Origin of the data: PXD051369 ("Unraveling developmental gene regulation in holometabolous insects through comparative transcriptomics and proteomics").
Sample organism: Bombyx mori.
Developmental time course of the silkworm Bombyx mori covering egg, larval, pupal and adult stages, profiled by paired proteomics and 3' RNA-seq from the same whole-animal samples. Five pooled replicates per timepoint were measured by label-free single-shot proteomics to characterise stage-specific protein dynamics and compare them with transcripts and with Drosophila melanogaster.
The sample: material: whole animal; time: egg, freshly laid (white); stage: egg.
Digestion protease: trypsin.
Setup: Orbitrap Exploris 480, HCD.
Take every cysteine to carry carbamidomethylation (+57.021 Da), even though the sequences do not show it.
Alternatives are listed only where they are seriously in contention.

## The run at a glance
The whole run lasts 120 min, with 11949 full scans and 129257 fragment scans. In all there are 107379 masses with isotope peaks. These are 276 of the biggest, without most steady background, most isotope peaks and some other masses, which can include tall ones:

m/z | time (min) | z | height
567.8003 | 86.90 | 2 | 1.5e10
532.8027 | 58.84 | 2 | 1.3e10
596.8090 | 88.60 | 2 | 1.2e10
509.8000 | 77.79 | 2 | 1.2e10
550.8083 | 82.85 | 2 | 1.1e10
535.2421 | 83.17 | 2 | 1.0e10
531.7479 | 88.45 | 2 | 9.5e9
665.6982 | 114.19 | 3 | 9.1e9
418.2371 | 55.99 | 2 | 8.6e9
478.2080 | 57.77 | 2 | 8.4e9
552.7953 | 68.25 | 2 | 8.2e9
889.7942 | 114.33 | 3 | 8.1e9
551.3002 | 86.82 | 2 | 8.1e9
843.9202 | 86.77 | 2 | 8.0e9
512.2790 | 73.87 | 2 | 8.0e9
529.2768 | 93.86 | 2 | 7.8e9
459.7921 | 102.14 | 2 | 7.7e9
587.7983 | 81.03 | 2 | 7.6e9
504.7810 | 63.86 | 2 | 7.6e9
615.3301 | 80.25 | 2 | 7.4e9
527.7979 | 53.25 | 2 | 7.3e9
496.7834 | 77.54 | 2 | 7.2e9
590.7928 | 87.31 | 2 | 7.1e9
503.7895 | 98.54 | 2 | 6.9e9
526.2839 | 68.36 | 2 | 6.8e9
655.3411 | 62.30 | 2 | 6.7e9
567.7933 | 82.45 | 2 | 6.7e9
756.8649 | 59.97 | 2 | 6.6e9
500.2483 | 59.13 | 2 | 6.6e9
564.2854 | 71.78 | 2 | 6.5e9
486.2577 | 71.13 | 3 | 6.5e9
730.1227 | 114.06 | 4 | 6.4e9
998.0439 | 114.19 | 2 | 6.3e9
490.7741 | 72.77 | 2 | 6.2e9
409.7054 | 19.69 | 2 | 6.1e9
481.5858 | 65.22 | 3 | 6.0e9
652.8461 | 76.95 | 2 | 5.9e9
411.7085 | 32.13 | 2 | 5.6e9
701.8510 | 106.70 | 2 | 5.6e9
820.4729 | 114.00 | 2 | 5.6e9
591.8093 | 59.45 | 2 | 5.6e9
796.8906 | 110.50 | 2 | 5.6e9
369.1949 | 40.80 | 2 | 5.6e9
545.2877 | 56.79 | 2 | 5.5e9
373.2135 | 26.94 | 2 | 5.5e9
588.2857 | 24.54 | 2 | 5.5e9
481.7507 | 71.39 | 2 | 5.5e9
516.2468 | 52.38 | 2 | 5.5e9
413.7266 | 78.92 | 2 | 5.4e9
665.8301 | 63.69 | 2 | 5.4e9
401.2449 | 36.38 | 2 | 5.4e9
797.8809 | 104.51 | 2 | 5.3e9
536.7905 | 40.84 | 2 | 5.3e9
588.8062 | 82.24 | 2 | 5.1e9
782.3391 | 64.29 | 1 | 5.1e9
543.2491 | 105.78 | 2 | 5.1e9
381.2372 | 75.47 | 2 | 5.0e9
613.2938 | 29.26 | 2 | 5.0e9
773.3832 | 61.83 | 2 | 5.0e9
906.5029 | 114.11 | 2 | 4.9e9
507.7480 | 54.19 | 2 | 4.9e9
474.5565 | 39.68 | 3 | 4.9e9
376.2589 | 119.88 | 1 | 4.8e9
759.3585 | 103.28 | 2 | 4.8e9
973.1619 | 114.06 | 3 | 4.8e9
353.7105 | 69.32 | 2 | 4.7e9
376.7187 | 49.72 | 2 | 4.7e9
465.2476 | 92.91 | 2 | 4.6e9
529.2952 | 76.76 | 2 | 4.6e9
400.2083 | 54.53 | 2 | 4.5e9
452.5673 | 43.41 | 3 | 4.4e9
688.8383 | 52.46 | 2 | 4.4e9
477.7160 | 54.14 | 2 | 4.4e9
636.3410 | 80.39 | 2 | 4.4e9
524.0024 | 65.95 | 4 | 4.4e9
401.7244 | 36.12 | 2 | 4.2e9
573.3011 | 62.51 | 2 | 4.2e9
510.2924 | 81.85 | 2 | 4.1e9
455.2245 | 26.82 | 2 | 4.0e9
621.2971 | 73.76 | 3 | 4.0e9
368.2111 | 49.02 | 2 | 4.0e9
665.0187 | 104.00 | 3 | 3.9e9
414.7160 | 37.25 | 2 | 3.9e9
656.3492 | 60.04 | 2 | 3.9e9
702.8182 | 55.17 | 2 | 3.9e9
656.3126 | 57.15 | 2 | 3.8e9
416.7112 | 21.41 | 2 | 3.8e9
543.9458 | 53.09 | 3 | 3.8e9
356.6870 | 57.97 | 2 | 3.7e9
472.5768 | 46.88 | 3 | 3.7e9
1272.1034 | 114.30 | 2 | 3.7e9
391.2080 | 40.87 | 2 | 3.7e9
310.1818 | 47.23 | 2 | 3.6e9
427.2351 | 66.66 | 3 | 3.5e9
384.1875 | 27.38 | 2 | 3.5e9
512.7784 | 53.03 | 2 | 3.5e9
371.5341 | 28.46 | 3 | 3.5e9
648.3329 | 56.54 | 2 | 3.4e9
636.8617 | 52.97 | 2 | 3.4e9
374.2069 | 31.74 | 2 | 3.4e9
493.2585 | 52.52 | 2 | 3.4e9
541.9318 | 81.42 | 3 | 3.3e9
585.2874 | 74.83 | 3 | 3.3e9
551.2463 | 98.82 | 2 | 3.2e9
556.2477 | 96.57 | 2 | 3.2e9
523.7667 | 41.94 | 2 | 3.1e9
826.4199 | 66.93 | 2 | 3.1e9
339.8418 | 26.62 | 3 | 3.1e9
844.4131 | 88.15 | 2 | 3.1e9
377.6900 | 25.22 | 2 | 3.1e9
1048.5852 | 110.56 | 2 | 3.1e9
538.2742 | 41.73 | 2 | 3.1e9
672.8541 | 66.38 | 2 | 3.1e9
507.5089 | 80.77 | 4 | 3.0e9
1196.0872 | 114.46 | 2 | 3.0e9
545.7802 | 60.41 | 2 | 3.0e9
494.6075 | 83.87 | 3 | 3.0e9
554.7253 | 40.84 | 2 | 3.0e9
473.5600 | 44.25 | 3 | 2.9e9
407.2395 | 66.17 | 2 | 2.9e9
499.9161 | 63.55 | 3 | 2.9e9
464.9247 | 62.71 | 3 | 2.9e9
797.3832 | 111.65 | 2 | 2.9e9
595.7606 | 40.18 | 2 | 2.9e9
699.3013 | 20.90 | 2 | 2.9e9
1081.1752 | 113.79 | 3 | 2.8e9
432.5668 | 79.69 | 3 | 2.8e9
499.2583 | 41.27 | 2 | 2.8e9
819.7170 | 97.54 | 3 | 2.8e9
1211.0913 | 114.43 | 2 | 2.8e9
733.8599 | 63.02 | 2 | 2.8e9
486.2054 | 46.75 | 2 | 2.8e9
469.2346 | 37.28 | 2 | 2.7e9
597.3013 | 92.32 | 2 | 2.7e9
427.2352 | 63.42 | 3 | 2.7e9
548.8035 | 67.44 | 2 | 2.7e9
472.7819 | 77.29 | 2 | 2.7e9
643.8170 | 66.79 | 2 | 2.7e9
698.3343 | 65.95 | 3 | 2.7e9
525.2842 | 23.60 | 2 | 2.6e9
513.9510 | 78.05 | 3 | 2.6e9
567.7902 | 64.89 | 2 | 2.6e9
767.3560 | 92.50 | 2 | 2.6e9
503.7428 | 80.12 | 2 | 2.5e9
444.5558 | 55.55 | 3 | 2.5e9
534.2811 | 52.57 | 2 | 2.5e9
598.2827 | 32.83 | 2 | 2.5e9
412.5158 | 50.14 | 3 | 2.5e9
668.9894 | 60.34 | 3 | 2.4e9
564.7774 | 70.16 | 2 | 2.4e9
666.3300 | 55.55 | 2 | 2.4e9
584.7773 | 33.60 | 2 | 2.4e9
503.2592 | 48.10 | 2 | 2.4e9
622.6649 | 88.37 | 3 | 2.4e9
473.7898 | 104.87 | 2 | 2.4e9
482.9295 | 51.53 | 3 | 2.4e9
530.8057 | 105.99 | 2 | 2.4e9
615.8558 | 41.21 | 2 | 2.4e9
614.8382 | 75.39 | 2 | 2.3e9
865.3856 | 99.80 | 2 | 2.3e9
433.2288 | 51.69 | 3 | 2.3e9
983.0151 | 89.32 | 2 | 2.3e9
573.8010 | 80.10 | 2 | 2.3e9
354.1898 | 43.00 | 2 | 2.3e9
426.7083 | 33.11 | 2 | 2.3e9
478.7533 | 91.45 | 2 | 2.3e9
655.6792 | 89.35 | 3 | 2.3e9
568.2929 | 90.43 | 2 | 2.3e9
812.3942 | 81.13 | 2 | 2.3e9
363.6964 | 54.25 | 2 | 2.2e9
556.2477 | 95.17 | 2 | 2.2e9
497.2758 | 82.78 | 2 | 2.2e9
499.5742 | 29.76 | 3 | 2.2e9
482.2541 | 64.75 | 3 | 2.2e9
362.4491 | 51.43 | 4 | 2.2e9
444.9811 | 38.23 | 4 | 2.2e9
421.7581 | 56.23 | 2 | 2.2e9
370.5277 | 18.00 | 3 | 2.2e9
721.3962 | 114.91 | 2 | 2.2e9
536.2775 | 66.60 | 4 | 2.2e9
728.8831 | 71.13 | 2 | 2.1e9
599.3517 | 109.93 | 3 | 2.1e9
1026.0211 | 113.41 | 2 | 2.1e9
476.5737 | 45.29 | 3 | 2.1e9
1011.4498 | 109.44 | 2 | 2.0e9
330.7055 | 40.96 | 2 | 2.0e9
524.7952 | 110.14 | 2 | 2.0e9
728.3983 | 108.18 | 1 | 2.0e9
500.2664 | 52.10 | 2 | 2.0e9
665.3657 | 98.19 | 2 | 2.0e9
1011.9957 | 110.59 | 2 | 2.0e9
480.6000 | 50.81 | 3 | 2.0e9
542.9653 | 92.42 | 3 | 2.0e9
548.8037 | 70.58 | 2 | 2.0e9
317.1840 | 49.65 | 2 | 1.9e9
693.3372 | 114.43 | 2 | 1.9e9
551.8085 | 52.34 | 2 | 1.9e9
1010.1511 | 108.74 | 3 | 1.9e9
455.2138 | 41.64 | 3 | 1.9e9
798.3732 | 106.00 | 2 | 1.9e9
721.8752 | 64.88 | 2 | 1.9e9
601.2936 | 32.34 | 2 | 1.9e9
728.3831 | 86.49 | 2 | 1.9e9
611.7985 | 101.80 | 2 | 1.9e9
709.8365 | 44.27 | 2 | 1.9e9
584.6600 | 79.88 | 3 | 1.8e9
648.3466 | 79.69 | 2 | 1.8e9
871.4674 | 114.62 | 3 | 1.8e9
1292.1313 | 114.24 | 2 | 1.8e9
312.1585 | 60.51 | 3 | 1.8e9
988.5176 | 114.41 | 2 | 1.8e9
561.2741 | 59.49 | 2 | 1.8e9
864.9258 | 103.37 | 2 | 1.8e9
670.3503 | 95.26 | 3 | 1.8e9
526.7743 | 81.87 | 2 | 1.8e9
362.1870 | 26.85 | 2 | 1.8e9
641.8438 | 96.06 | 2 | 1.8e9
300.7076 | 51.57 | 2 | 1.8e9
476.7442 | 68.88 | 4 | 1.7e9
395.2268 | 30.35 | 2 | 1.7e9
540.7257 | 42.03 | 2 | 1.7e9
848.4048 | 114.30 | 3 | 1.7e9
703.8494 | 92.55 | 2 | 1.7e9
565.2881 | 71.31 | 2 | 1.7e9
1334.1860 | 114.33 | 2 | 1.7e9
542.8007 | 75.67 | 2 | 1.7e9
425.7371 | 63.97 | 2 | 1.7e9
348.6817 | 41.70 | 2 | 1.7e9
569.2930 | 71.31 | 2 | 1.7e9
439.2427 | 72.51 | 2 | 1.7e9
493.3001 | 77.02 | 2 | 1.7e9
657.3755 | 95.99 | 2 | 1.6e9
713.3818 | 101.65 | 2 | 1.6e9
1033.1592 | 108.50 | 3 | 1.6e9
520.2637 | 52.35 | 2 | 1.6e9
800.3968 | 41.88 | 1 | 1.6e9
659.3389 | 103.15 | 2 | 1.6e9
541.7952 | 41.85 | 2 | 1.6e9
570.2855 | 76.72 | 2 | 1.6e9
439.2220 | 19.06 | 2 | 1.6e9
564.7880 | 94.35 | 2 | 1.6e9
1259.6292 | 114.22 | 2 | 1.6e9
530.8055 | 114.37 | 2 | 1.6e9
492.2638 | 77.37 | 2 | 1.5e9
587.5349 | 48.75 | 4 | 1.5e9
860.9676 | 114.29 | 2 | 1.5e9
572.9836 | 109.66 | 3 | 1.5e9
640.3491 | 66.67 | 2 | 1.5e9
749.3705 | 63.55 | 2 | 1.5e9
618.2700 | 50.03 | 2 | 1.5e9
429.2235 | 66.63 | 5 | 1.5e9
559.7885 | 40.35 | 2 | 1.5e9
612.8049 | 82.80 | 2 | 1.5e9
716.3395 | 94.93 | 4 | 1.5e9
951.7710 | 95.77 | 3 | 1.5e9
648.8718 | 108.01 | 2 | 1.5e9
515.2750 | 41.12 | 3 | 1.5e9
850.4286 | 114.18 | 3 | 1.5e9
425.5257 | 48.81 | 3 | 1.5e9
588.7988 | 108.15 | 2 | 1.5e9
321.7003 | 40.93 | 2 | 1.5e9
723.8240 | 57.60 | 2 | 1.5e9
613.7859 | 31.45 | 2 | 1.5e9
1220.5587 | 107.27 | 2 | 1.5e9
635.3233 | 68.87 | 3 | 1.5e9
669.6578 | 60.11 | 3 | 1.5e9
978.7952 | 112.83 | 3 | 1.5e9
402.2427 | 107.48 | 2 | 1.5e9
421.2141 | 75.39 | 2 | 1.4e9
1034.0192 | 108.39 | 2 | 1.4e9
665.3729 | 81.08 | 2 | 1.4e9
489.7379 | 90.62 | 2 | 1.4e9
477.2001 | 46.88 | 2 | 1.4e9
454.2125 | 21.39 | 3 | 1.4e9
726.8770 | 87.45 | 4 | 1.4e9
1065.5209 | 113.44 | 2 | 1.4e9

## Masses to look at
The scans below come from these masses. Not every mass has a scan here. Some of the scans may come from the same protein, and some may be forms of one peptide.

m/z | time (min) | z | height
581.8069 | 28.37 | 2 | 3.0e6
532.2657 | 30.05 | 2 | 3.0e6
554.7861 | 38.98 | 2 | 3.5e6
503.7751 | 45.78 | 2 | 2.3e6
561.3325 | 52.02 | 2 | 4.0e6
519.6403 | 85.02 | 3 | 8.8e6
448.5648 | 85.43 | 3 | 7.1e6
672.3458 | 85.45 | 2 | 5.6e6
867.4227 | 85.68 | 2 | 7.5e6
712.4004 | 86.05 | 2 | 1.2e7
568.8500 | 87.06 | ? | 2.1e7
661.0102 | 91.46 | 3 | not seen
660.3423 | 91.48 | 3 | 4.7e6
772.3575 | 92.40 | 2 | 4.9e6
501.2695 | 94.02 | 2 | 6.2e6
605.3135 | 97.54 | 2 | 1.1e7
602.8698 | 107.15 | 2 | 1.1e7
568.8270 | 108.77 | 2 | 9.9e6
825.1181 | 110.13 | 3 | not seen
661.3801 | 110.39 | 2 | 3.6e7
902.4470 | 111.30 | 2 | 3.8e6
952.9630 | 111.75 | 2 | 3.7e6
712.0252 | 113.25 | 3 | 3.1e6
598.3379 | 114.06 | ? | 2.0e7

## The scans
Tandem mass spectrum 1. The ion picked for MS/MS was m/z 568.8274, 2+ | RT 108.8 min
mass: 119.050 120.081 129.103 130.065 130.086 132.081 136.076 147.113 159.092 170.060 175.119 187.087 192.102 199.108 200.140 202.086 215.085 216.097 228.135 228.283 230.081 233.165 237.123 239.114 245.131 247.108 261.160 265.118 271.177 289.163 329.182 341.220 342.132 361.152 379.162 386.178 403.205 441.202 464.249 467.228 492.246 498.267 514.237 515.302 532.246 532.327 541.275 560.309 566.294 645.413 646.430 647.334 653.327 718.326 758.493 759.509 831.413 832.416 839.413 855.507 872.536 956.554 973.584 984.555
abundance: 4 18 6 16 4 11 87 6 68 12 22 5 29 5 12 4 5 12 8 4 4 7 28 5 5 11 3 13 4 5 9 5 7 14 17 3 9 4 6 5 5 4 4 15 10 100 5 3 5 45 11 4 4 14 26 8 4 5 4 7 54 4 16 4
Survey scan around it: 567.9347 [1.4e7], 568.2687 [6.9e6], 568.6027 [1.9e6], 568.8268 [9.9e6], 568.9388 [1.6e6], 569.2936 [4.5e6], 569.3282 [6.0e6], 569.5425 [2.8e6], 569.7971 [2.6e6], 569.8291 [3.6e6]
ID: YTNLLPFLR
How sure: 0.99
From: Proteasome-associated protein ECM29-like protein (A0A8R2R823)
Peaks accounted for:
120.081,imm. F
136.076,imm. Y
175.119,y1
200.140,int(NL-28)
216.097,int(TN)
228.135,int(NL)
233.165,int(FL-28)
237.123,a2
245.131,int(PF)
247.108,b2-18
261.160,int(FL)
265.118,b2
271.177,y2-17
329.182,int(TNL)
341.220,int(NLL)
361.152,b3-18
379.162,b3
464.249,a4
492.246,b4
515.302,y4-17
532.327,y4
560.309,precursor-17(2+)
645.413,y5
758.493,y6
855.507,y7-17
872.536,y7
956.554,y8-17
973.584,y8

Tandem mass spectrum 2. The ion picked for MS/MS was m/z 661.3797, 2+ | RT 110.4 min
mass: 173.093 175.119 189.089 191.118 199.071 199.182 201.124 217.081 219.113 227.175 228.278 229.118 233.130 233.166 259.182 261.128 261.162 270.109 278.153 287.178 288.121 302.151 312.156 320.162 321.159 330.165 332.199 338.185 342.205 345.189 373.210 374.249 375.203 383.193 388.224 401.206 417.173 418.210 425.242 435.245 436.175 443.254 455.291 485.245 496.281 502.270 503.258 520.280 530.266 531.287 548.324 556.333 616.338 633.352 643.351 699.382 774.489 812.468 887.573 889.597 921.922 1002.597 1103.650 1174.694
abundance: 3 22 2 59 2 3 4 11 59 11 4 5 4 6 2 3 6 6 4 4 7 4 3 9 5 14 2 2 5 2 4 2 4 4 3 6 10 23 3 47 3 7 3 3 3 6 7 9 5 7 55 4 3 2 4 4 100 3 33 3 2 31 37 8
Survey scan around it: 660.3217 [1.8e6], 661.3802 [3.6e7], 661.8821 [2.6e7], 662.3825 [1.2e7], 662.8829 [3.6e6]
ID: FATDILLLPYR
How sure: 0.99
From: Proteasome-associated protein ECM29-like protein (A0A8R2R823)
Peaks accounted for:
173.093,int(AT)
175.119,y1
189.089,int(TD-28)
191.118,a2
199.071,int(TD-18)
199.182,int(IL-28)
201.124,int(DI-28)
217.081,int(TD)
219.113,b2
227.175,int(IL)
229.118,int(DI)
270.109,int(ATD-18)
288.121,int(ATD)
302.151,b3-18
312.156,int(TDI-18)
320.162,b3
321.159,y2-17
330.165,int(TDI)
338.185,y2
342.205,int(DIL)
401.206,int(ATDI)
417.173,b4-18
418.210,y3-17
443.254,int(TDIL)
455.291,int(DILL)
530.266,b5-18
531.287,y4-17
548.324,y4
643.351,b6-18
774.489,y6
887.573,y7
1002.597,y8
1103.650,y9
1174.694,y10

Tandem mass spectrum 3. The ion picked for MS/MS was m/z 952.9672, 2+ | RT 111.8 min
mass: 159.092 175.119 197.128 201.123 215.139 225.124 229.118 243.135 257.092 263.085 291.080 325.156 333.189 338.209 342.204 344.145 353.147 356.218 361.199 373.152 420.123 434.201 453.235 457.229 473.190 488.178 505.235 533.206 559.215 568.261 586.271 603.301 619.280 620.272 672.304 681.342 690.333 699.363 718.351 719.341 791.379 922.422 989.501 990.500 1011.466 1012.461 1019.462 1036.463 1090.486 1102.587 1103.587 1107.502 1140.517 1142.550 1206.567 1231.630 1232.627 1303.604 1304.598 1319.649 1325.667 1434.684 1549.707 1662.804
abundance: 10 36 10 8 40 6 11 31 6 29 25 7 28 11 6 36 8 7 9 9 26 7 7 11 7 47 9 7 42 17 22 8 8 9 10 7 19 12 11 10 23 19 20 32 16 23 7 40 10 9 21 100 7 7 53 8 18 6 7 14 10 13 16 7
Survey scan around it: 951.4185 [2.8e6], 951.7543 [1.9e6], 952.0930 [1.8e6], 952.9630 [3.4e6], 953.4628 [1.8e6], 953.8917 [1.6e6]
ID: EILDDLVANMTSNQWR
How sure: 0.99
From: Proteasome-associated protein ECM29-like protein (A0A8R2R823)
Peaks accounted for:
159.092,imm. W
175.119,y1
201.123,int(LD-28)
215.139,a2
225.124,b2-18
229.118,int(LD)
243.135,b2
338.209,b3-18
342.204,int(ILD)
344.145,int(LDD)
356.218,b3
361.199,y2
453.235,b4-18
457.229,int(ILDD)
568.261,b5-18
586.271,b5
603.301,y4
681.342,b6-18
690.333,y5
699.363,b6
791.379,y6
922.422,y7
1036.463,y8
1090.486,y9-17
1107.502,y9
1206.567,y10
1319.649,y11
1434.684,y12
1549.707,y13
1662.804,y14

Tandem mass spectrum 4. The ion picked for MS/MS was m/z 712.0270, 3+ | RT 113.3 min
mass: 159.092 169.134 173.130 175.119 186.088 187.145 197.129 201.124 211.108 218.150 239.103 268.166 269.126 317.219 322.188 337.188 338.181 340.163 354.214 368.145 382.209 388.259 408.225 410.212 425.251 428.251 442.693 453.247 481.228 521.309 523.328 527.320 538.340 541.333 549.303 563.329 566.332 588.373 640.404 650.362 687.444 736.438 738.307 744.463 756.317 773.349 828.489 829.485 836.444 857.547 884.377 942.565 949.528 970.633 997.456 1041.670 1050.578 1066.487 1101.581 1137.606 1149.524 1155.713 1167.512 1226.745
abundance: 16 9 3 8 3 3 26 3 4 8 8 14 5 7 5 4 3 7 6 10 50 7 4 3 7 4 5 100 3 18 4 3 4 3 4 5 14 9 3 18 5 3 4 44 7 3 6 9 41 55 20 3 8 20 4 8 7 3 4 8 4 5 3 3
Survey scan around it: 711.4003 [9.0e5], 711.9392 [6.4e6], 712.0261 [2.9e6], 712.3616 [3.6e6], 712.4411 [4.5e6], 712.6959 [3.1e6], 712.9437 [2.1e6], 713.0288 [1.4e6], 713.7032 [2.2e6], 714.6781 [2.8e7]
ID: SLHDSSEQLSTIWSQLFR
How sure: 0.99
From: Proteasome-associated protein ECM29-like protein (A0A8R2R823)
Peaks accounted for:
159.092,imm. W
173.130,a2
175.119,y1
201.124,b2
322.188,y2
338.181,b3
410.212,y6-17(2+)
442.693,b8(2+)
563.329,y4
650.362,y5
738.307,b7-18
756.317,b7
836.444,y6
884.377,b8
949.528,y7
997.456,b9
1050.578,y8
1066.487,b10-18
1137.606,y9

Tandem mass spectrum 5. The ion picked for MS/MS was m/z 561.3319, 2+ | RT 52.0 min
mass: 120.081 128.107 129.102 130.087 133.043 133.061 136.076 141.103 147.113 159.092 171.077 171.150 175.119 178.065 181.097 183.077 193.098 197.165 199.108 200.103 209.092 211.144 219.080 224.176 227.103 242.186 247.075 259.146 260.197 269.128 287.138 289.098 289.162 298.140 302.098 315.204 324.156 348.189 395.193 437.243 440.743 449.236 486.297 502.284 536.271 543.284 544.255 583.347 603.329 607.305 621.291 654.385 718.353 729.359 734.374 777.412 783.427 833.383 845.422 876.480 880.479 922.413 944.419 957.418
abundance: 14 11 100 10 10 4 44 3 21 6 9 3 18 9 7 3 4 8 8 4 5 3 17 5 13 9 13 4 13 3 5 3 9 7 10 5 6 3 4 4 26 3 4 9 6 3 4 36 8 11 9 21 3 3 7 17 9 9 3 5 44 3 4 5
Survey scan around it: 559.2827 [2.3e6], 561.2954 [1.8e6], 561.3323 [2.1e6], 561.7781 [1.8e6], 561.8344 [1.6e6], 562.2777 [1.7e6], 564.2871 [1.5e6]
ID: KIPEAPPEIK
How sure: 0.99
From: Proteasome-associated protein ECM29-like protein (A0A8R2R823)
Peaks accounted for:
129.102,y1-18
130.087,y1-17
147.113,y1
224.176,b2-18
242.186,b2
260.197,y2
298.140,int(PEA)
324.156,int(PPE)
395.193,int(PEAP)
437.243,int(PPEI)
440.743,y8(2+)
486.297,y4
583.347,y5
621.291,int(PEAPPE)
654.385,y6
783.427,y7
880.479,y8
Likely also present: DMVGIASTGSGK (2+), giving b2 247.075, y4 348.189, y5 449.236, y6 536.271, y7 607.305, y9 777.412, y10 876.480

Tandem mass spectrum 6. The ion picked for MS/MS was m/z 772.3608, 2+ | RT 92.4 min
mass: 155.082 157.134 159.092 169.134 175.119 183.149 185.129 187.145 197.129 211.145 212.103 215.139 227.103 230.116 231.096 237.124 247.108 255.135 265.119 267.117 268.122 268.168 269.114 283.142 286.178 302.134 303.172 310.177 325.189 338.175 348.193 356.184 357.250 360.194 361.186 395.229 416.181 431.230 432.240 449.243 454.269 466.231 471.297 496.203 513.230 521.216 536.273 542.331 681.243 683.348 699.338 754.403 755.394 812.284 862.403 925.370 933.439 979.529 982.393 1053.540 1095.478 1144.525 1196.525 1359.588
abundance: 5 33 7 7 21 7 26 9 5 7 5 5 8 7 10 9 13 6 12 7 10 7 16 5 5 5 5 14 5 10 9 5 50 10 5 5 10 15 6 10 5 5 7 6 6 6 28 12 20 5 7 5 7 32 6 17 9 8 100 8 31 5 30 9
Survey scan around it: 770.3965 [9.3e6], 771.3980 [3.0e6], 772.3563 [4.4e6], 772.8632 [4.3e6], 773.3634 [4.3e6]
ID: ALYTLGLMCCGER
How sure: 0.99
From: Proteasome-associated protein ECM29-like protein (A0A8R2R823)
Peaks accounted for:
157.134,a2
175.119,y1
185.129,b2
187.145,int(TL-28)
197.129,int(TL-18)
215.139,int(TL)
237.124,int(YT-28)
247.108,int(YT-18)
265.119,int(YT)
348.193,b3
361.186,y3
431.230,b4-18
449.243,b4
521.216,y4
681.243,y5
812.284,y6
925.370,y7
982.393,y8
1095.478,y9
1196.525,y10
1359.588,y11

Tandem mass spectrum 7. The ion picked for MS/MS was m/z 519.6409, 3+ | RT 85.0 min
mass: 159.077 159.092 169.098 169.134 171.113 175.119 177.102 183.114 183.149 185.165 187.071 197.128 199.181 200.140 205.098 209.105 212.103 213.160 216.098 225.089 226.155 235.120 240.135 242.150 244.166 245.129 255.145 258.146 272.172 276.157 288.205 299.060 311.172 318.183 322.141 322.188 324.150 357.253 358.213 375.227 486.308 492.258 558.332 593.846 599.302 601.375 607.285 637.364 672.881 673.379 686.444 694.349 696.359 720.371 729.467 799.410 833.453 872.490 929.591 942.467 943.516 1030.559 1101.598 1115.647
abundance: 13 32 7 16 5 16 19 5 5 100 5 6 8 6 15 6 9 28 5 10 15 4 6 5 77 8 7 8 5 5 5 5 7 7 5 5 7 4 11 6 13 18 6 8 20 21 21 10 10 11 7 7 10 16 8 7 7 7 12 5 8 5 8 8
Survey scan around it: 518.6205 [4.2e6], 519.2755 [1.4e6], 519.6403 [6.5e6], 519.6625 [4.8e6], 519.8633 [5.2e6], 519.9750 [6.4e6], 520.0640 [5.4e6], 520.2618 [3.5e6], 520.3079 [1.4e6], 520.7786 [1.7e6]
ID: LVASAGESLKPFLPK
How sure: 0.99
From: Proteasome-associated protein ECM29-like protein (A0A8R2R823)
Peaks accounted for:
185.165,a2
213.160,b2
216.098,int(SAG)
226.155,y2-18
240.135,int(VAS-18)
244.166,y2
258.146,int(VAS)
357.253,y3
358.213,int(PFL)
486.308,y4-18
558.332,y10(2+)
593.846,y11(2+)
601.375,y5
637.364,y12(2+)
672.881,y13(2+)
673.379,y13(2+) isotope
729.467,y6
929.591,y8
1115.647,y10

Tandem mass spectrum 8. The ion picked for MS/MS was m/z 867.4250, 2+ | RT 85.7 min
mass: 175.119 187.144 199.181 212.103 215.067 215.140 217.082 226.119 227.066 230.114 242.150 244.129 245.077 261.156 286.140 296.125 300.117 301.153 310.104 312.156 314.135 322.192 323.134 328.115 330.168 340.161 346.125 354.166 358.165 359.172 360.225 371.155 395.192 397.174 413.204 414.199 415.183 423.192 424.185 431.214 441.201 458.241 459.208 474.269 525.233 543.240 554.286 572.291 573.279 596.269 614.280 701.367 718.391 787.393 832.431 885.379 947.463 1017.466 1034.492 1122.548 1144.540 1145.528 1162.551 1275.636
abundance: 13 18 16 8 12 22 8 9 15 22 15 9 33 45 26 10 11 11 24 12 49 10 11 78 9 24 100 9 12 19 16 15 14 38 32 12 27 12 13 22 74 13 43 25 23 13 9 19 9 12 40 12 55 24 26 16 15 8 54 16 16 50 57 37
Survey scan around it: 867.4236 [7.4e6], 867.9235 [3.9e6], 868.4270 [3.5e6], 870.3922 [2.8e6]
ID: EDTLIQSDNPFNVNK
How sure: 0.99
From: Proteasome-associated protein ECM29-like protein (A0A8R2R823)
Peaks accounted for:
187.144,int(TL-28)
212.103,int(NP)
215.140,int(TL)
217.082,a2
227.066,b2-18
242.150,int(IQ)
244.129,y2-17
245.077,b2
261.156,y2
312.156,int(DTL-18)
328.115,b3-18
330.168,int(DTL)
346.125,b3
359.172,int(NPF)
360.225,y3
431.214,a4
441.201,b4-18
458.241,int(PFNV)
459.208,b4
474.269,y4
554.286,b5-18
572.291,b5
701.367,y6-17
718.391,y6
787.393,b7
832.431,y7
885.379,b8-17
947.463,y8
1017.466,y9-17
1034.492,y9
1144.540,y10-18
1145.528,y10-17
1162.551,y10
1275.636,y11

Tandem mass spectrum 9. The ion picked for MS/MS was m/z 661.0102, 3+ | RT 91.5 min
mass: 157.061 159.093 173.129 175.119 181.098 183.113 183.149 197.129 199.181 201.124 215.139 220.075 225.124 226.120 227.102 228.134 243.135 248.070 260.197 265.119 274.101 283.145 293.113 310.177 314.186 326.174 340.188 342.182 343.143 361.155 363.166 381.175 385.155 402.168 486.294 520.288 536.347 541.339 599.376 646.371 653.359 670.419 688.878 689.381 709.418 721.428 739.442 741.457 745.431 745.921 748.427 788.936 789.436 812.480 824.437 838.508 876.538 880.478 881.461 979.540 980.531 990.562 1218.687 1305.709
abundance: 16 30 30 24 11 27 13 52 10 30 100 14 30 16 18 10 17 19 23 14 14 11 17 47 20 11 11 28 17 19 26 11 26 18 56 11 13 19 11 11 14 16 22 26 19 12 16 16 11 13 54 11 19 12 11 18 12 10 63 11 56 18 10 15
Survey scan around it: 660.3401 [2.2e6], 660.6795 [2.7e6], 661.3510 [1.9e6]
ID: ELCSLASDLNKPDLLYK picked at isotope +2
How sure: 0.99
From: Proteasome-associated protein ECM29-like protein (A0A8R2R823)
Peaks accounted for:
215.139,a2
225.124,b2-18
243.135,b2
310.177,y2
326.174,int(PDL)
343.143,int(LCS-18)
361.155,int(LCS)
385.155,b3-18
536.347,y4
653.359,y11(2+)
688.878,y12(2+)
689.381,y12(2+) isotope
748.427,y6
788.936,y14(2+)
789.436,y14(2+) isotope
990.562,y8
1218.687,y10
1305.709,y11

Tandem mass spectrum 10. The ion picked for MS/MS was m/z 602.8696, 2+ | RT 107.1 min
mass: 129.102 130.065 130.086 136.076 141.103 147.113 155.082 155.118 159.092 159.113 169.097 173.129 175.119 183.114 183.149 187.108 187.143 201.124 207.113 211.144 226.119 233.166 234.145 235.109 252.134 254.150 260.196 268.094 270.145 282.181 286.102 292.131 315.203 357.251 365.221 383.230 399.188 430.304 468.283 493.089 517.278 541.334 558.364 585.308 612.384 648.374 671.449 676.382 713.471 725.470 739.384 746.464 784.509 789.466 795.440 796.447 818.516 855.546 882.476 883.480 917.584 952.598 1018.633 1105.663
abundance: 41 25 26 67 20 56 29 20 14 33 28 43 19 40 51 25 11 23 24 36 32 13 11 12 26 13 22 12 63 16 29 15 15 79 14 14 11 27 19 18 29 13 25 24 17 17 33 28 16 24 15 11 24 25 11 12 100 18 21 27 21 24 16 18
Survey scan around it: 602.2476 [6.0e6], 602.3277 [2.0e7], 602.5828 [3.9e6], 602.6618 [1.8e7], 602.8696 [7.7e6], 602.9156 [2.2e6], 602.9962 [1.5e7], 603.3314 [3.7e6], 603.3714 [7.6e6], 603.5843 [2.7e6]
ID: VSTVFLQGLLK
How sure: 0.99
From: Proteasome-associated protein ECM29-like protein (A0A8R2R823)
Peaks accounted for:
129.102,y1-18
130.086,y1-17
147.113,y1
159.113,a2
169.097,b2-18
187.108,b2
260.196,y2
270.145,b3-18
430.304,y4
541.334,y5-17
558.364,y5
671.449,y6
818.516,y7
917.584,y8
1018.633,y9
1105.663,y10

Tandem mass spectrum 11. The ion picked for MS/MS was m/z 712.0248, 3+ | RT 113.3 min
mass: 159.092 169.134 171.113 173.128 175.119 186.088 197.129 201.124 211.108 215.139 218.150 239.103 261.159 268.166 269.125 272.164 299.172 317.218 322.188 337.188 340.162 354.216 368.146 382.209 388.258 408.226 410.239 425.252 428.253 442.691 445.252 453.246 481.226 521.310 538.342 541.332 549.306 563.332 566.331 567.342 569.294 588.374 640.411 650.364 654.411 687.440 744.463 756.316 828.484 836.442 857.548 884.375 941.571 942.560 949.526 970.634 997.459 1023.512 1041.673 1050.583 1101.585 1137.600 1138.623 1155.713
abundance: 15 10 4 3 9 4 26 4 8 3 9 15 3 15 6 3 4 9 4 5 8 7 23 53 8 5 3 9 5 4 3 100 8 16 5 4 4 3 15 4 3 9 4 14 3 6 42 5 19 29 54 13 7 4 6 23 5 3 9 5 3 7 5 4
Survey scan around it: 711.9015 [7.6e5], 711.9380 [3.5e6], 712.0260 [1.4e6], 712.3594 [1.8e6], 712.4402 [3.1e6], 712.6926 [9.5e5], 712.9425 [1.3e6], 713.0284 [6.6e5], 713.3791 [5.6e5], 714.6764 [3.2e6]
The same precursor as scan 4 and at about the same time. Shared peaks include that scan's y1, y2, y4, y5, y6, y7, y8 and y9.
ID: SLHDSSEQLSTIWSQLFR
How sure: 0.99
From: Proteasome-associated protein ECM29-like protein (A0A8R2R823)
Peaks accounted for:
159.092,imm. W
173.128,a2
175.119,y1
201.124,b2
322.188,y2
442.691,b8(2+)
563.332,y4
650.364,y5
756.316,b7
836.442,y6
884.375,b8
949.526,y7
997.459,b9
1050.583,y8
1137.600,y9

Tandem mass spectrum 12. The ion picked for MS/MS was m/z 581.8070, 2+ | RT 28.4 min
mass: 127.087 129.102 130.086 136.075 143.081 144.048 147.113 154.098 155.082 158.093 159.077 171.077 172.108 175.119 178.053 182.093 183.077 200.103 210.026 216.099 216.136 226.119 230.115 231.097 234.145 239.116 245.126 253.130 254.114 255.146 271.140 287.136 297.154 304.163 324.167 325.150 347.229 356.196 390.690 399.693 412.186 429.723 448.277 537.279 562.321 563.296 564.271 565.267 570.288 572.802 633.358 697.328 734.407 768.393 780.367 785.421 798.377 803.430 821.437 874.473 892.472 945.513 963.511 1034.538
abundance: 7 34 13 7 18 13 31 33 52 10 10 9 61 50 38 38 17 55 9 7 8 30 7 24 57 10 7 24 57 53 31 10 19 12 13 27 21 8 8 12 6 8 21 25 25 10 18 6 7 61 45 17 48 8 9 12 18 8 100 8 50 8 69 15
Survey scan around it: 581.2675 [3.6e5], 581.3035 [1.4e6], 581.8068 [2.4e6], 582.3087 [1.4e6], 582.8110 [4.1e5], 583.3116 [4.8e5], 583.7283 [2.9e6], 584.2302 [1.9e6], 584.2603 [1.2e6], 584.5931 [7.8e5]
ID: QAAASTANTLSK
How sure: 0.99
From: Proteasome-associated protein ECM29-like protein (A0A8R2R823)
Peaks accounted for:
129.102,y1-18
130.086,y1-17
143.081,int(AA)
147.113,y1
159.077,int(AS)
172.108,a2
182.093,b2-18
183.077,b2-17
200.103,b2
216.099,int(NT)
216.136,y2-18
230.115,int(AAS)
234.145,y2
253.130,b3-18
254.114,b3-17
271.140,b3
287.136,int(TAN)
324.167,b4-18
325.150,b4-17
347.229,y3
412.186,b5-17
448.277,y4
562.321,y5
572.802,precursor-18(2+)
633.358,y6
697.328,b8-18
734.407,y7
798.377,b9-18
803.430,y8-18
821.437,y8
892.472,y9
963.511,y10

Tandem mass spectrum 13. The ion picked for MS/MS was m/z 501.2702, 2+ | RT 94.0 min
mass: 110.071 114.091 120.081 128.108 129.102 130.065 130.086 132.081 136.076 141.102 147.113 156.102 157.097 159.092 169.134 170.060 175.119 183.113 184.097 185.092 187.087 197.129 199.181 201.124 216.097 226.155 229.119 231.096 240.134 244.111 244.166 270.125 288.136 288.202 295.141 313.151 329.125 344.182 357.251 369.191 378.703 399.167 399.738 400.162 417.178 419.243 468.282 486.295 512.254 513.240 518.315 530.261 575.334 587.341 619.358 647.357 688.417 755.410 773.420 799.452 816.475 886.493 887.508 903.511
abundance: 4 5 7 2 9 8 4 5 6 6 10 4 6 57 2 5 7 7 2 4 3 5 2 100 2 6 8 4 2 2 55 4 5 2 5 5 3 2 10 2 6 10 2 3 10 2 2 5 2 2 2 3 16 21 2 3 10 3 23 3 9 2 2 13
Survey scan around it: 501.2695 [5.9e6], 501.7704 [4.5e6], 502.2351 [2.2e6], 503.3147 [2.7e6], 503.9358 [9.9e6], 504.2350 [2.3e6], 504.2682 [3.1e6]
ID: DLWTELPK
How sure: 0.99
From: Proteasome-associated protein ECM29-like protein (A0A8R2R823)
Peaks accounted for:
129.102,y1-18
130.086,y1-17
147.113,y1
159.092,imm. W
201.124,a2
226.155,y2-18
229.119,b2
231.096,int(TE)
244.166,y2
270.125,int(WT-18)
288.136,int(WT)
344.182,int(TEL)
357.251,y3
378.703,y6-17(2+)
399.167,int(WTE-18)
417.178,int(WTE)
468.282,y4-18
486.295,y4
530.261,int(LWTE)
587.341,y5
755.410,y6-18
773.420,y6

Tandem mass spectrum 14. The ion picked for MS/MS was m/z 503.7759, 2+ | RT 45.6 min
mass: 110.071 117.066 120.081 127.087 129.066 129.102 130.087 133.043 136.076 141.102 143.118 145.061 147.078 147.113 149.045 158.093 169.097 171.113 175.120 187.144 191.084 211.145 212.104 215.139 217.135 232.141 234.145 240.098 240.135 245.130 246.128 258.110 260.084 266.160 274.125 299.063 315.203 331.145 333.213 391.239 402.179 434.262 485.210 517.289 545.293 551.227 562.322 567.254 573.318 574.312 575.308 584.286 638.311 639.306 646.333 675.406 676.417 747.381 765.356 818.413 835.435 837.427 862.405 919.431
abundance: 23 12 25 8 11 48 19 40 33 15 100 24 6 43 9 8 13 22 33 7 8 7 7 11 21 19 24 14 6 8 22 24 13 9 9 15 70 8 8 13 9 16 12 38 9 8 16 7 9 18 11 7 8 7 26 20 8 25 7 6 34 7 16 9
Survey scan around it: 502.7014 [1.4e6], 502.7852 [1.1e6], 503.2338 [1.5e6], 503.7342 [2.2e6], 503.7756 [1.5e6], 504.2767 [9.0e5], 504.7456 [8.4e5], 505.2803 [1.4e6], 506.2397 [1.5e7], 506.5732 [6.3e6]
ID: AVCLQTVSK picked at isotope +1
How sure: 0.99
From: Proteasome-associated protein ECM29-like protein (A0A8R2R823)
Peaks accounted for:
129.102,y1-18
130.087,y1-17
133.043,imm. C(cam)
143.118,a2
147.113,y1
171.113,b2
234.145,y2
315.203,y3-18
331.145,b3
333.213,y3
402.179,int(CLQ)
434.262,y4
545.293,y5-17
562.322,y5
675.406,y6
818.413,y7-17
835.435,y7

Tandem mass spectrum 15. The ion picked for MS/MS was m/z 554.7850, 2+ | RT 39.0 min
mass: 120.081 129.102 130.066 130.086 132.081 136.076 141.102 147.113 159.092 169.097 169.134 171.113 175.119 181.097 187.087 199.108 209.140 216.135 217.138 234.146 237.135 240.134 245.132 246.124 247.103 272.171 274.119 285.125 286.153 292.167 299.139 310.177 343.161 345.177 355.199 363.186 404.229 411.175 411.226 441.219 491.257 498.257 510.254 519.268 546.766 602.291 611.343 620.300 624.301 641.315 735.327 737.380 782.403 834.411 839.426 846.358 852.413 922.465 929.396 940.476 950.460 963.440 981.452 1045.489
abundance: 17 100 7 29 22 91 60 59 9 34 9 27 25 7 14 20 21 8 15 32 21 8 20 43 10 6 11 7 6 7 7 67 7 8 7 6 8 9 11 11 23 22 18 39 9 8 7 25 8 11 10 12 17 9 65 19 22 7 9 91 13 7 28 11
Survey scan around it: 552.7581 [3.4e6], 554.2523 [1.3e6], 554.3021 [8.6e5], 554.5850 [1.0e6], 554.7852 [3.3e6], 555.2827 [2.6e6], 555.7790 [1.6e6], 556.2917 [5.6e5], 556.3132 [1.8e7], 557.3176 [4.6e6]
ID: APTGGNLSTYK
How sure: 0.99
From: Proteasome-associated protein ECM29-like protein (A0A8R2R823)
Peaks accounted for:
129.102,y1-18
130.086,y1-17
136.076,imm. Y
141.102,a2
147.113,y1
169.097,b2
171.113,int(PT-28)
181.097,int(PT-18)
199.108,int(PT)
292.167,y2-18
310.177,y2
411.226,y3
498.257,y4
519.268,y10(2+)
611.343,y5
782.403,y7
839.426,y8
922.465,y9-18
940.476,y9

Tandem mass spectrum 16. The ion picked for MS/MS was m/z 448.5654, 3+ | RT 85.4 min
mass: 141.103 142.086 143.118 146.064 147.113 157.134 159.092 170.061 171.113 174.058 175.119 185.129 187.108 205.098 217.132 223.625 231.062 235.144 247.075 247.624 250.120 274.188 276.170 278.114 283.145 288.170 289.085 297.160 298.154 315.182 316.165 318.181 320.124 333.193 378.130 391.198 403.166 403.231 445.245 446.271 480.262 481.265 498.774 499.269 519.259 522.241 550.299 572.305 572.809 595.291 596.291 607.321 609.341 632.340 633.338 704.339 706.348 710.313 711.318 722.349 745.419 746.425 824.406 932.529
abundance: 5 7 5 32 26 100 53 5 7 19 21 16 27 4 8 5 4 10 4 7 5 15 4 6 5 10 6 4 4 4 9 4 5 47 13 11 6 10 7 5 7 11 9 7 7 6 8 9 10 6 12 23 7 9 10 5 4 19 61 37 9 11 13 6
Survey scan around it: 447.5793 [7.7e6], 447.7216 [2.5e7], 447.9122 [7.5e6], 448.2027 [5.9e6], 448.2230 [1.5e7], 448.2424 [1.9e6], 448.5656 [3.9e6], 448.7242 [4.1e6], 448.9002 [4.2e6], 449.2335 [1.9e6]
ID: FKDMVNYIWK
How sure: 0.99
From: Proteasome-associated protein ECM29-like protein (A0A8R2R823)
Peaks accounted for:
147.113,y1
159.092,imm. W
276.170,b2
315.182,y2-18
316.165,y2-17
333.193,y2
391.198,b3
522.241,b4
609.341,y4

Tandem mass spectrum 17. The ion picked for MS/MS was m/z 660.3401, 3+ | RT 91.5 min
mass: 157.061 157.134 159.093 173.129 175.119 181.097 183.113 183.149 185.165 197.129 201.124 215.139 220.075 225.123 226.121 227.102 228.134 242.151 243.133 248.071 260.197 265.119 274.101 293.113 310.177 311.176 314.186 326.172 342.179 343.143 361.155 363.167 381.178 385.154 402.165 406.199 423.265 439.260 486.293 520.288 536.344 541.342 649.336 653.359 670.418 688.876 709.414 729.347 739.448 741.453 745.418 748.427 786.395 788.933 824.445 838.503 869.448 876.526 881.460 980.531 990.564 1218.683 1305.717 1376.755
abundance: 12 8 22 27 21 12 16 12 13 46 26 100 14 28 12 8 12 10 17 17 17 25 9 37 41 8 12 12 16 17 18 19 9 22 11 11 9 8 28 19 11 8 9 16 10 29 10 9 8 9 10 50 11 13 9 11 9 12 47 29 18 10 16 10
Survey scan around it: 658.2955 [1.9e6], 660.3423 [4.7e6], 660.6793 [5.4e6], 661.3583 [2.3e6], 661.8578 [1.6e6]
ID: ELCSLASDLNKPDLLYK
How sure: 0.90
From: Proteasome-associated protein ECM29-like protein (A0A8R2R823)
Peaks accounted for:
215.139,a2
225.123,b2-18
243.133,b2
310.177,y2
326.172,int(PDL)
343.143,int(LCS-18)
361.155,int(LCS)
385.154,b3-18
423.265,y3
439.260,int(PDLL)
536.344,y4
653.359,y11(2+)
688.876,y12(2+)
745.418,y13(2+)
748.427,y6
788.933,y14(2+)
876.526,y7
990.564,y8
1218.683,y10
1305.717,y11
1376.755,y12
Likely also present: YELVQIEGM[+15.9949]IHEPTFR (3+), giving y1 175.119, b2 293.113, b3 406.199, y4 520.288, y5 649.336, y6 786.395

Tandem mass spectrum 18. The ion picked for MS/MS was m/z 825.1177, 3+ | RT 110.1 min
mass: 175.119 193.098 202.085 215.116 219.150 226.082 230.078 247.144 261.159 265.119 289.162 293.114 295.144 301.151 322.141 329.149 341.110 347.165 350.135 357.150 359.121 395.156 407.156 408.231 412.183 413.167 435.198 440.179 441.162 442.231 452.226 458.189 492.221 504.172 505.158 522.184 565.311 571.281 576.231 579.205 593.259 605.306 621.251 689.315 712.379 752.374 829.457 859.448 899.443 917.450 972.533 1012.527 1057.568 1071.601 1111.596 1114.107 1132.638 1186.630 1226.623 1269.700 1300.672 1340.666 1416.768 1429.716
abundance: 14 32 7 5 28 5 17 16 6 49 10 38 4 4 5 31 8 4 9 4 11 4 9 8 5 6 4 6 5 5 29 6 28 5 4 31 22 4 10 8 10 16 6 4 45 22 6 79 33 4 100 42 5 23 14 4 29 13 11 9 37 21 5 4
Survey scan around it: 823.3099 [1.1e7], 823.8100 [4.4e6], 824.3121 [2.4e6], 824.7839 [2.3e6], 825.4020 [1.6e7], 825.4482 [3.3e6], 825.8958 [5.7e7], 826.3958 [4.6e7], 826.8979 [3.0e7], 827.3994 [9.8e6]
ID: FVINNQVLQFHPLTYQEILR picked at isotope +1
How sure: 0.60
Not ruled out: FVIN[+0.9840]NQVLQFHPLTYQEILR, 0.10; FVINN[+0.9840]QVLQFHPLTYQEILR, 0.10; other, 0.20
From: Proteasome-associated protein ECM29-like protein (A0A8R2R823), if the peptide is right
Peaks accounted for, taking the likeliest candidate:
175.119,y1
219.150,a2
247.144,b2
829.457,y13(2+)
1132.638,y9
1186.630,b10-17
1269.700,y10
1416.768,y11

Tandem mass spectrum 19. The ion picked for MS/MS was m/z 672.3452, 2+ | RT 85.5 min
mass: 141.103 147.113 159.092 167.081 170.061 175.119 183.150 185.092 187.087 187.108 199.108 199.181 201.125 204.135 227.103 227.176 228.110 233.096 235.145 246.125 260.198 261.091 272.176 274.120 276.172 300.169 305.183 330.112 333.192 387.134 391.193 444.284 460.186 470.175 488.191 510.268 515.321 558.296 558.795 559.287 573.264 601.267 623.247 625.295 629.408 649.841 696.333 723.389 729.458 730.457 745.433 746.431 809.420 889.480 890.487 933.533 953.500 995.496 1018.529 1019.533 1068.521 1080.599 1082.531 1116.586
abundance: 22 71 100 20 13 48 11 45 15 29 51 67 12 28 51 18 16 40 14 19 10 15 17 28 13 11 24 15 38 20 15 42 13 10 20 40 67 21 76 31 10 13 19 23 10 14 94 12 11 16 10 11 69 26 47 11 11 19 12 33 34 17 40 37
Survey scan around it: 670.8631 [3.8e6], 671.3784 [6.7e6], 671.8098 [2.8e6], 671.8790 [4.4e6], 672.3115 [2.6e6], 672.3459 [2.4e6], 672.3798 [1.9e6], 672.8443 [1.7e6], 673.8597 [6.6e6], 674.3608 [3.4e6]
Same neutral mass as scan 16, in a different charge state and at about the same time. Recurring here: that scan's b2, b3, y1 and y2.
ID: FKDMVNYIWK
How sure: 0.99
From: Proteasome-associated protein ECM29-like protein (A0A8R2R823)
Peaks accounted for:
147.113,y1
159.092,imm. W
276.172,b2
333.192,y2
391.193,b3
723.389,y5
953.500,y7
1068.521,y8
Likely also present: ILPECTLPLTGK (2+), giving y2 204.135, b2 227.176, y3 305.183, y5 515.321, y7 729.458, y8 889.480, y9 1018.529

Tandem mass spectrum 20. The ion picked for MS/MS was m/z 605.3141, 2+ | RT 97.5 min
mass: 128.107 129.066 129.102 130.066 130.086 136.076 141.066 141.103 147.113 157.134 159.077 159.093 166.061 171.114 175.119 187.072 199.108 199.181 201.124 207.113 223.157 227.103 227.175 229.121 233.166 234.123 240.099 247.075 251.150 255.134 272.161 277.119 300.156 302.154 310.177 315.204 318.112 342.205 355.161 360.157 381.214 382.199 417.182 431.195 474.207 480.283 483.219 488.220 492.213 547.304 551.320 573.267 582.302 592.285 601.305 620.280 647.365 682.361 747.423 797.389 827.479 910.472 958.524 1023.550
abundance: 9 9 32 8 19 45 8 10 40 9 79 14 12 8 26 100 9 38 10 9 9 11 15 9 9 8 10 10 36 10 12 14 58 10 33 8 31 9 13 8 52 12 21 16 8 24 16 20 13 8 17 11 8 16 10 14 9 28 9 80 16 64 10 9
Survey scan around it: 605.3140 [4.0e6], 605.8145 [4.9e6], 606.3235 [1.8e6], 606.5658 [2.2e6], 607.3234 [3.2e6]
ID: DALLDMAVAYK
How sure: 0.99
From: Proteasome-associated protein ECM29-like protein (A0A8R2R823)
Peaks accounted for:
129.102,y1-18
130.086,y1-17
136.076,imm. Y
147.113,y1
159.077,a2
171.114,int(AV)
187.072,b2
199.181,int(LL-28)
201.124,int(LD-28)
227.175,int(LL)
229.121,int(LD)
247.075,int(DM)
272.161,a3
300.156,b3
302.154,int(MAV)
310.177,y2
318.112,int(DMA)
342.205,int(LLD)
360.157,int(LDM)
381.214,y3
417.182,int(DMAV)
431.195,int(LDMA)
480.283,y4
551.320,y5
682.361,y6
797.389,y7
910.472,y8
1023.550,y9

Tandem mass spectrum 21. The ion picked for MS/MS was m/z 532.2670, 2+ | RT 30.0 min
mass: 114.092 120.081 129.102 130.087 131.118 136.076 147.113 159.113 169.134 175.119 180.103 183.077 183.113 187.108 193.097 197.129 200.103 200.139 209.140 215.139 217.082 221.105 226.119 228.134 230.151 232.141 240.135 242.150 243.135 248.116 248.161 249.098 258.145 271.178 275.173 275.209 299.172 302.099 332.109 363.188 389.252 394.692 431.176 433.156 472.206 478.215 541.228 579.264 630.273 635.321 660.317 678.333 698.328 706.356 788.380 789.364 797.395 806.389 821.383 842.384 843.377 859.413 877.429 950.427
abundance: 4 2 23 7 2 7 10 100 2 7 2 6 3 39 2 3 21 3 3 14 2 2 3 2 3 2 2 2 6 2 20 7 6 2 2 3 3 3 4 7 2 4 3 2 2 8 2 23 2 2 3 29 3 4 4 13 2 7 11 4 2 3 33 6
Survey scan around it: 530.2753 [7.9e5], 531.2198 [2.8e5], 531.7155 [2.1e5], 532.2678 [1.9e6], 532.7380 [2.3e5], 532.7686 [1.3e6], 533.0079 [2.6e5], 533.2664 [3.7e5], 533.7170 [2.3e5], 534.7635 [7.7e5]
ID: SVAQVTDDTK
How sure: 0.99
From: Proteasome-associated protein ECM29-like protein (A0A8R2R823)
Peaks accounted for:
129.102,y1-18
130.087,y1-17
147.113,y1
159.113,a2
187.108,b2
200.103,int(AQ)
200.139,int(QV-28)
217.082,int(TD)
228.134,int(QV)
230.151,a3
240.135,b3-18
248.161,y2
258.145,b3
299.172,int(VAQ)
332.109,int(TDD)
363.188,y3
394.692,y7-18(2+)
431.176,int(VTDD)
433.156,int(TDDT)
478.215,y4
579.264,y5
660.317,y6-18
678.333,y6
788.380,y7-18
789.364,y7-17
806.389,y7
859.413,y8-18
877.429,y8

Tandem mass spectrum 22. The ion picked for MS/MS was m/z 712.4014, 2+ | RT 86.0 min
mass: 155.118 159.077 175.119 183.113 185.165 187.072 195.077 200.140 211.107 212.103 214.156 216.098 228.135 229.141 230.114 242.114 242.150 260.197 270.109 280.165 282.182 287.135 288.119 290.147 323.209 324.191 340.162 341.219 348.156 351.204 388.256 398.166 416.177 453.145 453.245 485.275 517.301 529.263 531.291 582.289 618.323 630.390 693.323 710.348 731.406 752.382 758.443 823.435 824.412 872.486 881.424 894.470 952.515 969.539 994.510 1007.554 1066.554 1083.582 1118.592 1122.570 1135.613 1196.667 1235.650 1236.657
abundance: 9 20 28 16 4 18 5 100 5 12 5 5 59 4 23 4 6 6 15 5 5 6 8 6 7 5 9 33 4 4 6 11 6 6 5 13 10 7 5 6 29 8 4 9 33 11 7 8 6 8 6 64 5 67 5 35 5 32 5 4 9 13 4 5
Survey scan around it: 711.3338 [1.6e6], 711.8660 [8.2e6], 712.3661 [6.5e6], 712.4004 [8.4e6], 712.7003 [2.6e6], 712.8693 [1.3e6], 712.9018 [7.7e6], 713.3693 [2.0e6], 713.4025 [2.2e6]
ID: NLLNPNQLEQIK
How sure: 0.99
From: Proteasome-associated protein ECM29-like protein (A0A8R2R823)
Peaks accounted for:
200.140,a2
211.107,b2-17
212.103,int(NP)
214.156,int(QL-28)
228.135,b2
242.150,int(QL)
260.197,y2
323.209,b3-18
324.191,b3-17
340.162,int(PNQ)
341.219,b3
388.256,y3
453.245,int(PNQL)
485.275,y8(2+)
517.301,y4
582.289,int(PNQLE)
630.390,y5
710.348,int(PNQLEQ)
758.443,y6
872.486,y7
952.515,y8-17
969.539,y8
1066.554,y9-17
1083.582,y9
1196.667,y10

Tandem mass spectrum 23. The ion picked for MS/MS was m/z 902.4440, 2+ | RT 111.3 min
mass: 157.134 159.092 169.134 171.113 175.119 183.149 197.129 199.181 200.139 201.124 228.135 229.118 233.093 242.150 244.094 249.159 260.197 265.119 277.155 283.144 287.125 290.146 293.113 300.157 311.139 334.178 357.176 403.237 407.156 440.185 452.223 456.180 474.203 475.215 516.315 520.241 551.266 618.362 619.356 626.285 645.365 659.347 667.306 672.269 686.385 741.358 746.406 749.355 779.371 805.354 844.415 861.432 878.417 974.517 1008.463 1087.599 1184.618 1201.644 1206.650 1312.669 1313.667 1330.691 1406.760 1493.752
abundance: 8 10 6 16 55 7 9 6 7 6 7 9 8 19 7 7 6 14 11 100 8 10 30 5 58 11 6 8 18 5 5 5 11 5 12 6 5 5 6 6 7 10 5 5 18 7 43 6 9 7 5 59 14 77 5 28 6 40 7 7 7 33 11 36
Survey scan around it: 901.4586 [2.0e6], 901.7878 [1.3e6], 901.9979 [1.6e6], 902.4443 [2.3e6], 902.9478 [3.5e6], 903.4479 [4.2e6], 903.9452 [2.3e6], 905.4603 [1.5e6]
ID: YFYENLLDTELLDR
How sure: 0.99
From: Proteasome-associated protein ECM29-like protein (A0A8R2R823)
Peaks accounted for:
175.119,y1
200.139,int(NL-28)
201.124,int(LD-28)
228.135,int(NL)
229.118,int(LD)
244.094,int(EN)
265.119,int(YE-28)
283.144,a2
290.146,y2
293.113,int(YE)
311.139,b2
357.176,int(ENL)
407.156,int(YEN)
440.185,int(FYE)
474.203,b3
516.315,y4
520.241,int(YENL)
746.406,y6
861.432,y7
974.517,y8
1087.599,y9
1184.618,y10-17
1201.644,y10
1312.669,y11-18
1313.667,y11-17
1330.691,y11
1493.752,y12

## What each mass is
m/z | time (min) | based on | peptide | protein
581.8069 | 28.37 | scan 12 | QAAASTANTLSK | Proteasome-associated protein ECM29-like protein (A0A8R2R823)
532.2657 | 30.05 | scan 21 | SVAQVTDDTK | Proteasome-associated protein ECM29-like protein (A0A8R2R823)
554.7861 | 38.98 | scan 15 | APTGGNLSTYK | Proteasome-associated protein ECM29-like protein (A0A8R2R823)
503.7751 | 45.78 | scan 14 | AVCLQTVSK picked at isotope +1 | Proteasome-associated protein ECM29-like protein (A0A8R2R823)
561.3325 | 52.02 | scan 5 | KIPEAPPEIK | Proteasome-associated protein ECM29-like protein (A0A8R2R823)
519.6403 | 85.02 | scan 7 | LVASAGESLKPFLPK | Proteasome-associated protein ECM29-like protein (A0A8R2R823)
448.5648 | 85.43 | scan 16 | FKDMVNYIWK | Proteasome-associated protein ECM29-like protein (A0A8R2R823)
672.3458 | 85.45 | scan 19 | FKDMVNYIWK | Proteasome-associated protein ECM29-like protein (A0A8R2R823)
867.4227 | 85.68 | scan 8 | EDTLIQSDNPFNVNK | Proteasome-associated protein ECM29-like protein (A0A8R2R823)
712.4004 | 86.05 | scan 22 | NLLNPNQLEQIK | Proteasome-associated protein ECM29-like protein (A0A8R2R823)
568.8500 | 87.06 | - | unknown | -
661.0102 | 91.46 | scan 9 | ELCSLASDLNKPDLLYK picked at isotope +2 | Proteasome-associated protein ECM29-like protein (A0A8R2R823)
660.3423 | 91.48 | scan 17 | ELCSLASDLNKPDLLYK | Proteasome-associated protein ECM29-like protein (A0A8R2R823)
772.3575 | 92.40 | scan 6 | ALYTLGLMCCGER | Proteasome-associated protein ECM29-like protein (A0A8R2R823)
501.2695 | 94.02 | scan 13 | DLWTELPK | Proteasome-associated protein ECM29-like protein (A0A8R2R823)
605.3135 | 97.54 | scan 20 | DALLDMAVAYK | Proteasome-associated protein ECM29-like protein (A0A8R2R823)
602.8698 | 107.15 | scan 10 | VSTVFLQGLLK | Proteasome-associated protein ECM29-like protein (A0A8R2R823)
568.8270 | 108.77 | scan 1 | YTNLLPFLR | Proteasome-associated protein ECM29-like protein (A0A8R2R823)
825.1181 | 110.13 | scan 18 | FVINNQVLQFHPLTYQEILR picked at isotope +1 (uncertain) | Proteasome-associated protein ECM29-like protein (A0A8R2R823), if the peptide is right
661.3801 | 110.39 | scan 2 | FATDILLLPYR | Proteasome-associated protein ECM29-like protein (A0A8R2R823)
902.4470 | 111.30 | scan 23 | YFYENLLDTELLDR | Proteasome-associated protein ECM29-like protein (A0A8R2R823)
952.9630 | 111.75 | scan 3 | EILDDLVANMTSNQWR | Proteasome-associated protein ECM29-like protein (A0A8R2R823)
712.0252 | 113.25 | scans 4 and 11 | SLHDSSEQLSTIWSQLFR | Proteasome-associated protein ECM29-like protein (A0A8R2R823)
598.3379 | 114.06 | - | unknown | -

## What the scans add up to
- Scans 1, 2, 3, 4, 5, 6, 7, 8, 9, 10, 11, 12, 13, 14, 15, 16, 17, 19, 20, 21, 22 and 23: 19 peptides of Proteasome-associated protein ECM29-like protein (A0A8R2R823). These scans cover residues 172-182, 210-221, 366-376, 419-428, 433-443, 596-605, 668-681, 717-725, 857-871, 906-918, 963-970, 1087-1096, 1106-1133, 1212-1227, 1245-1262, 1273-1284 and 1323-1346 of its 1897 residues. Scan 18 may belong here too.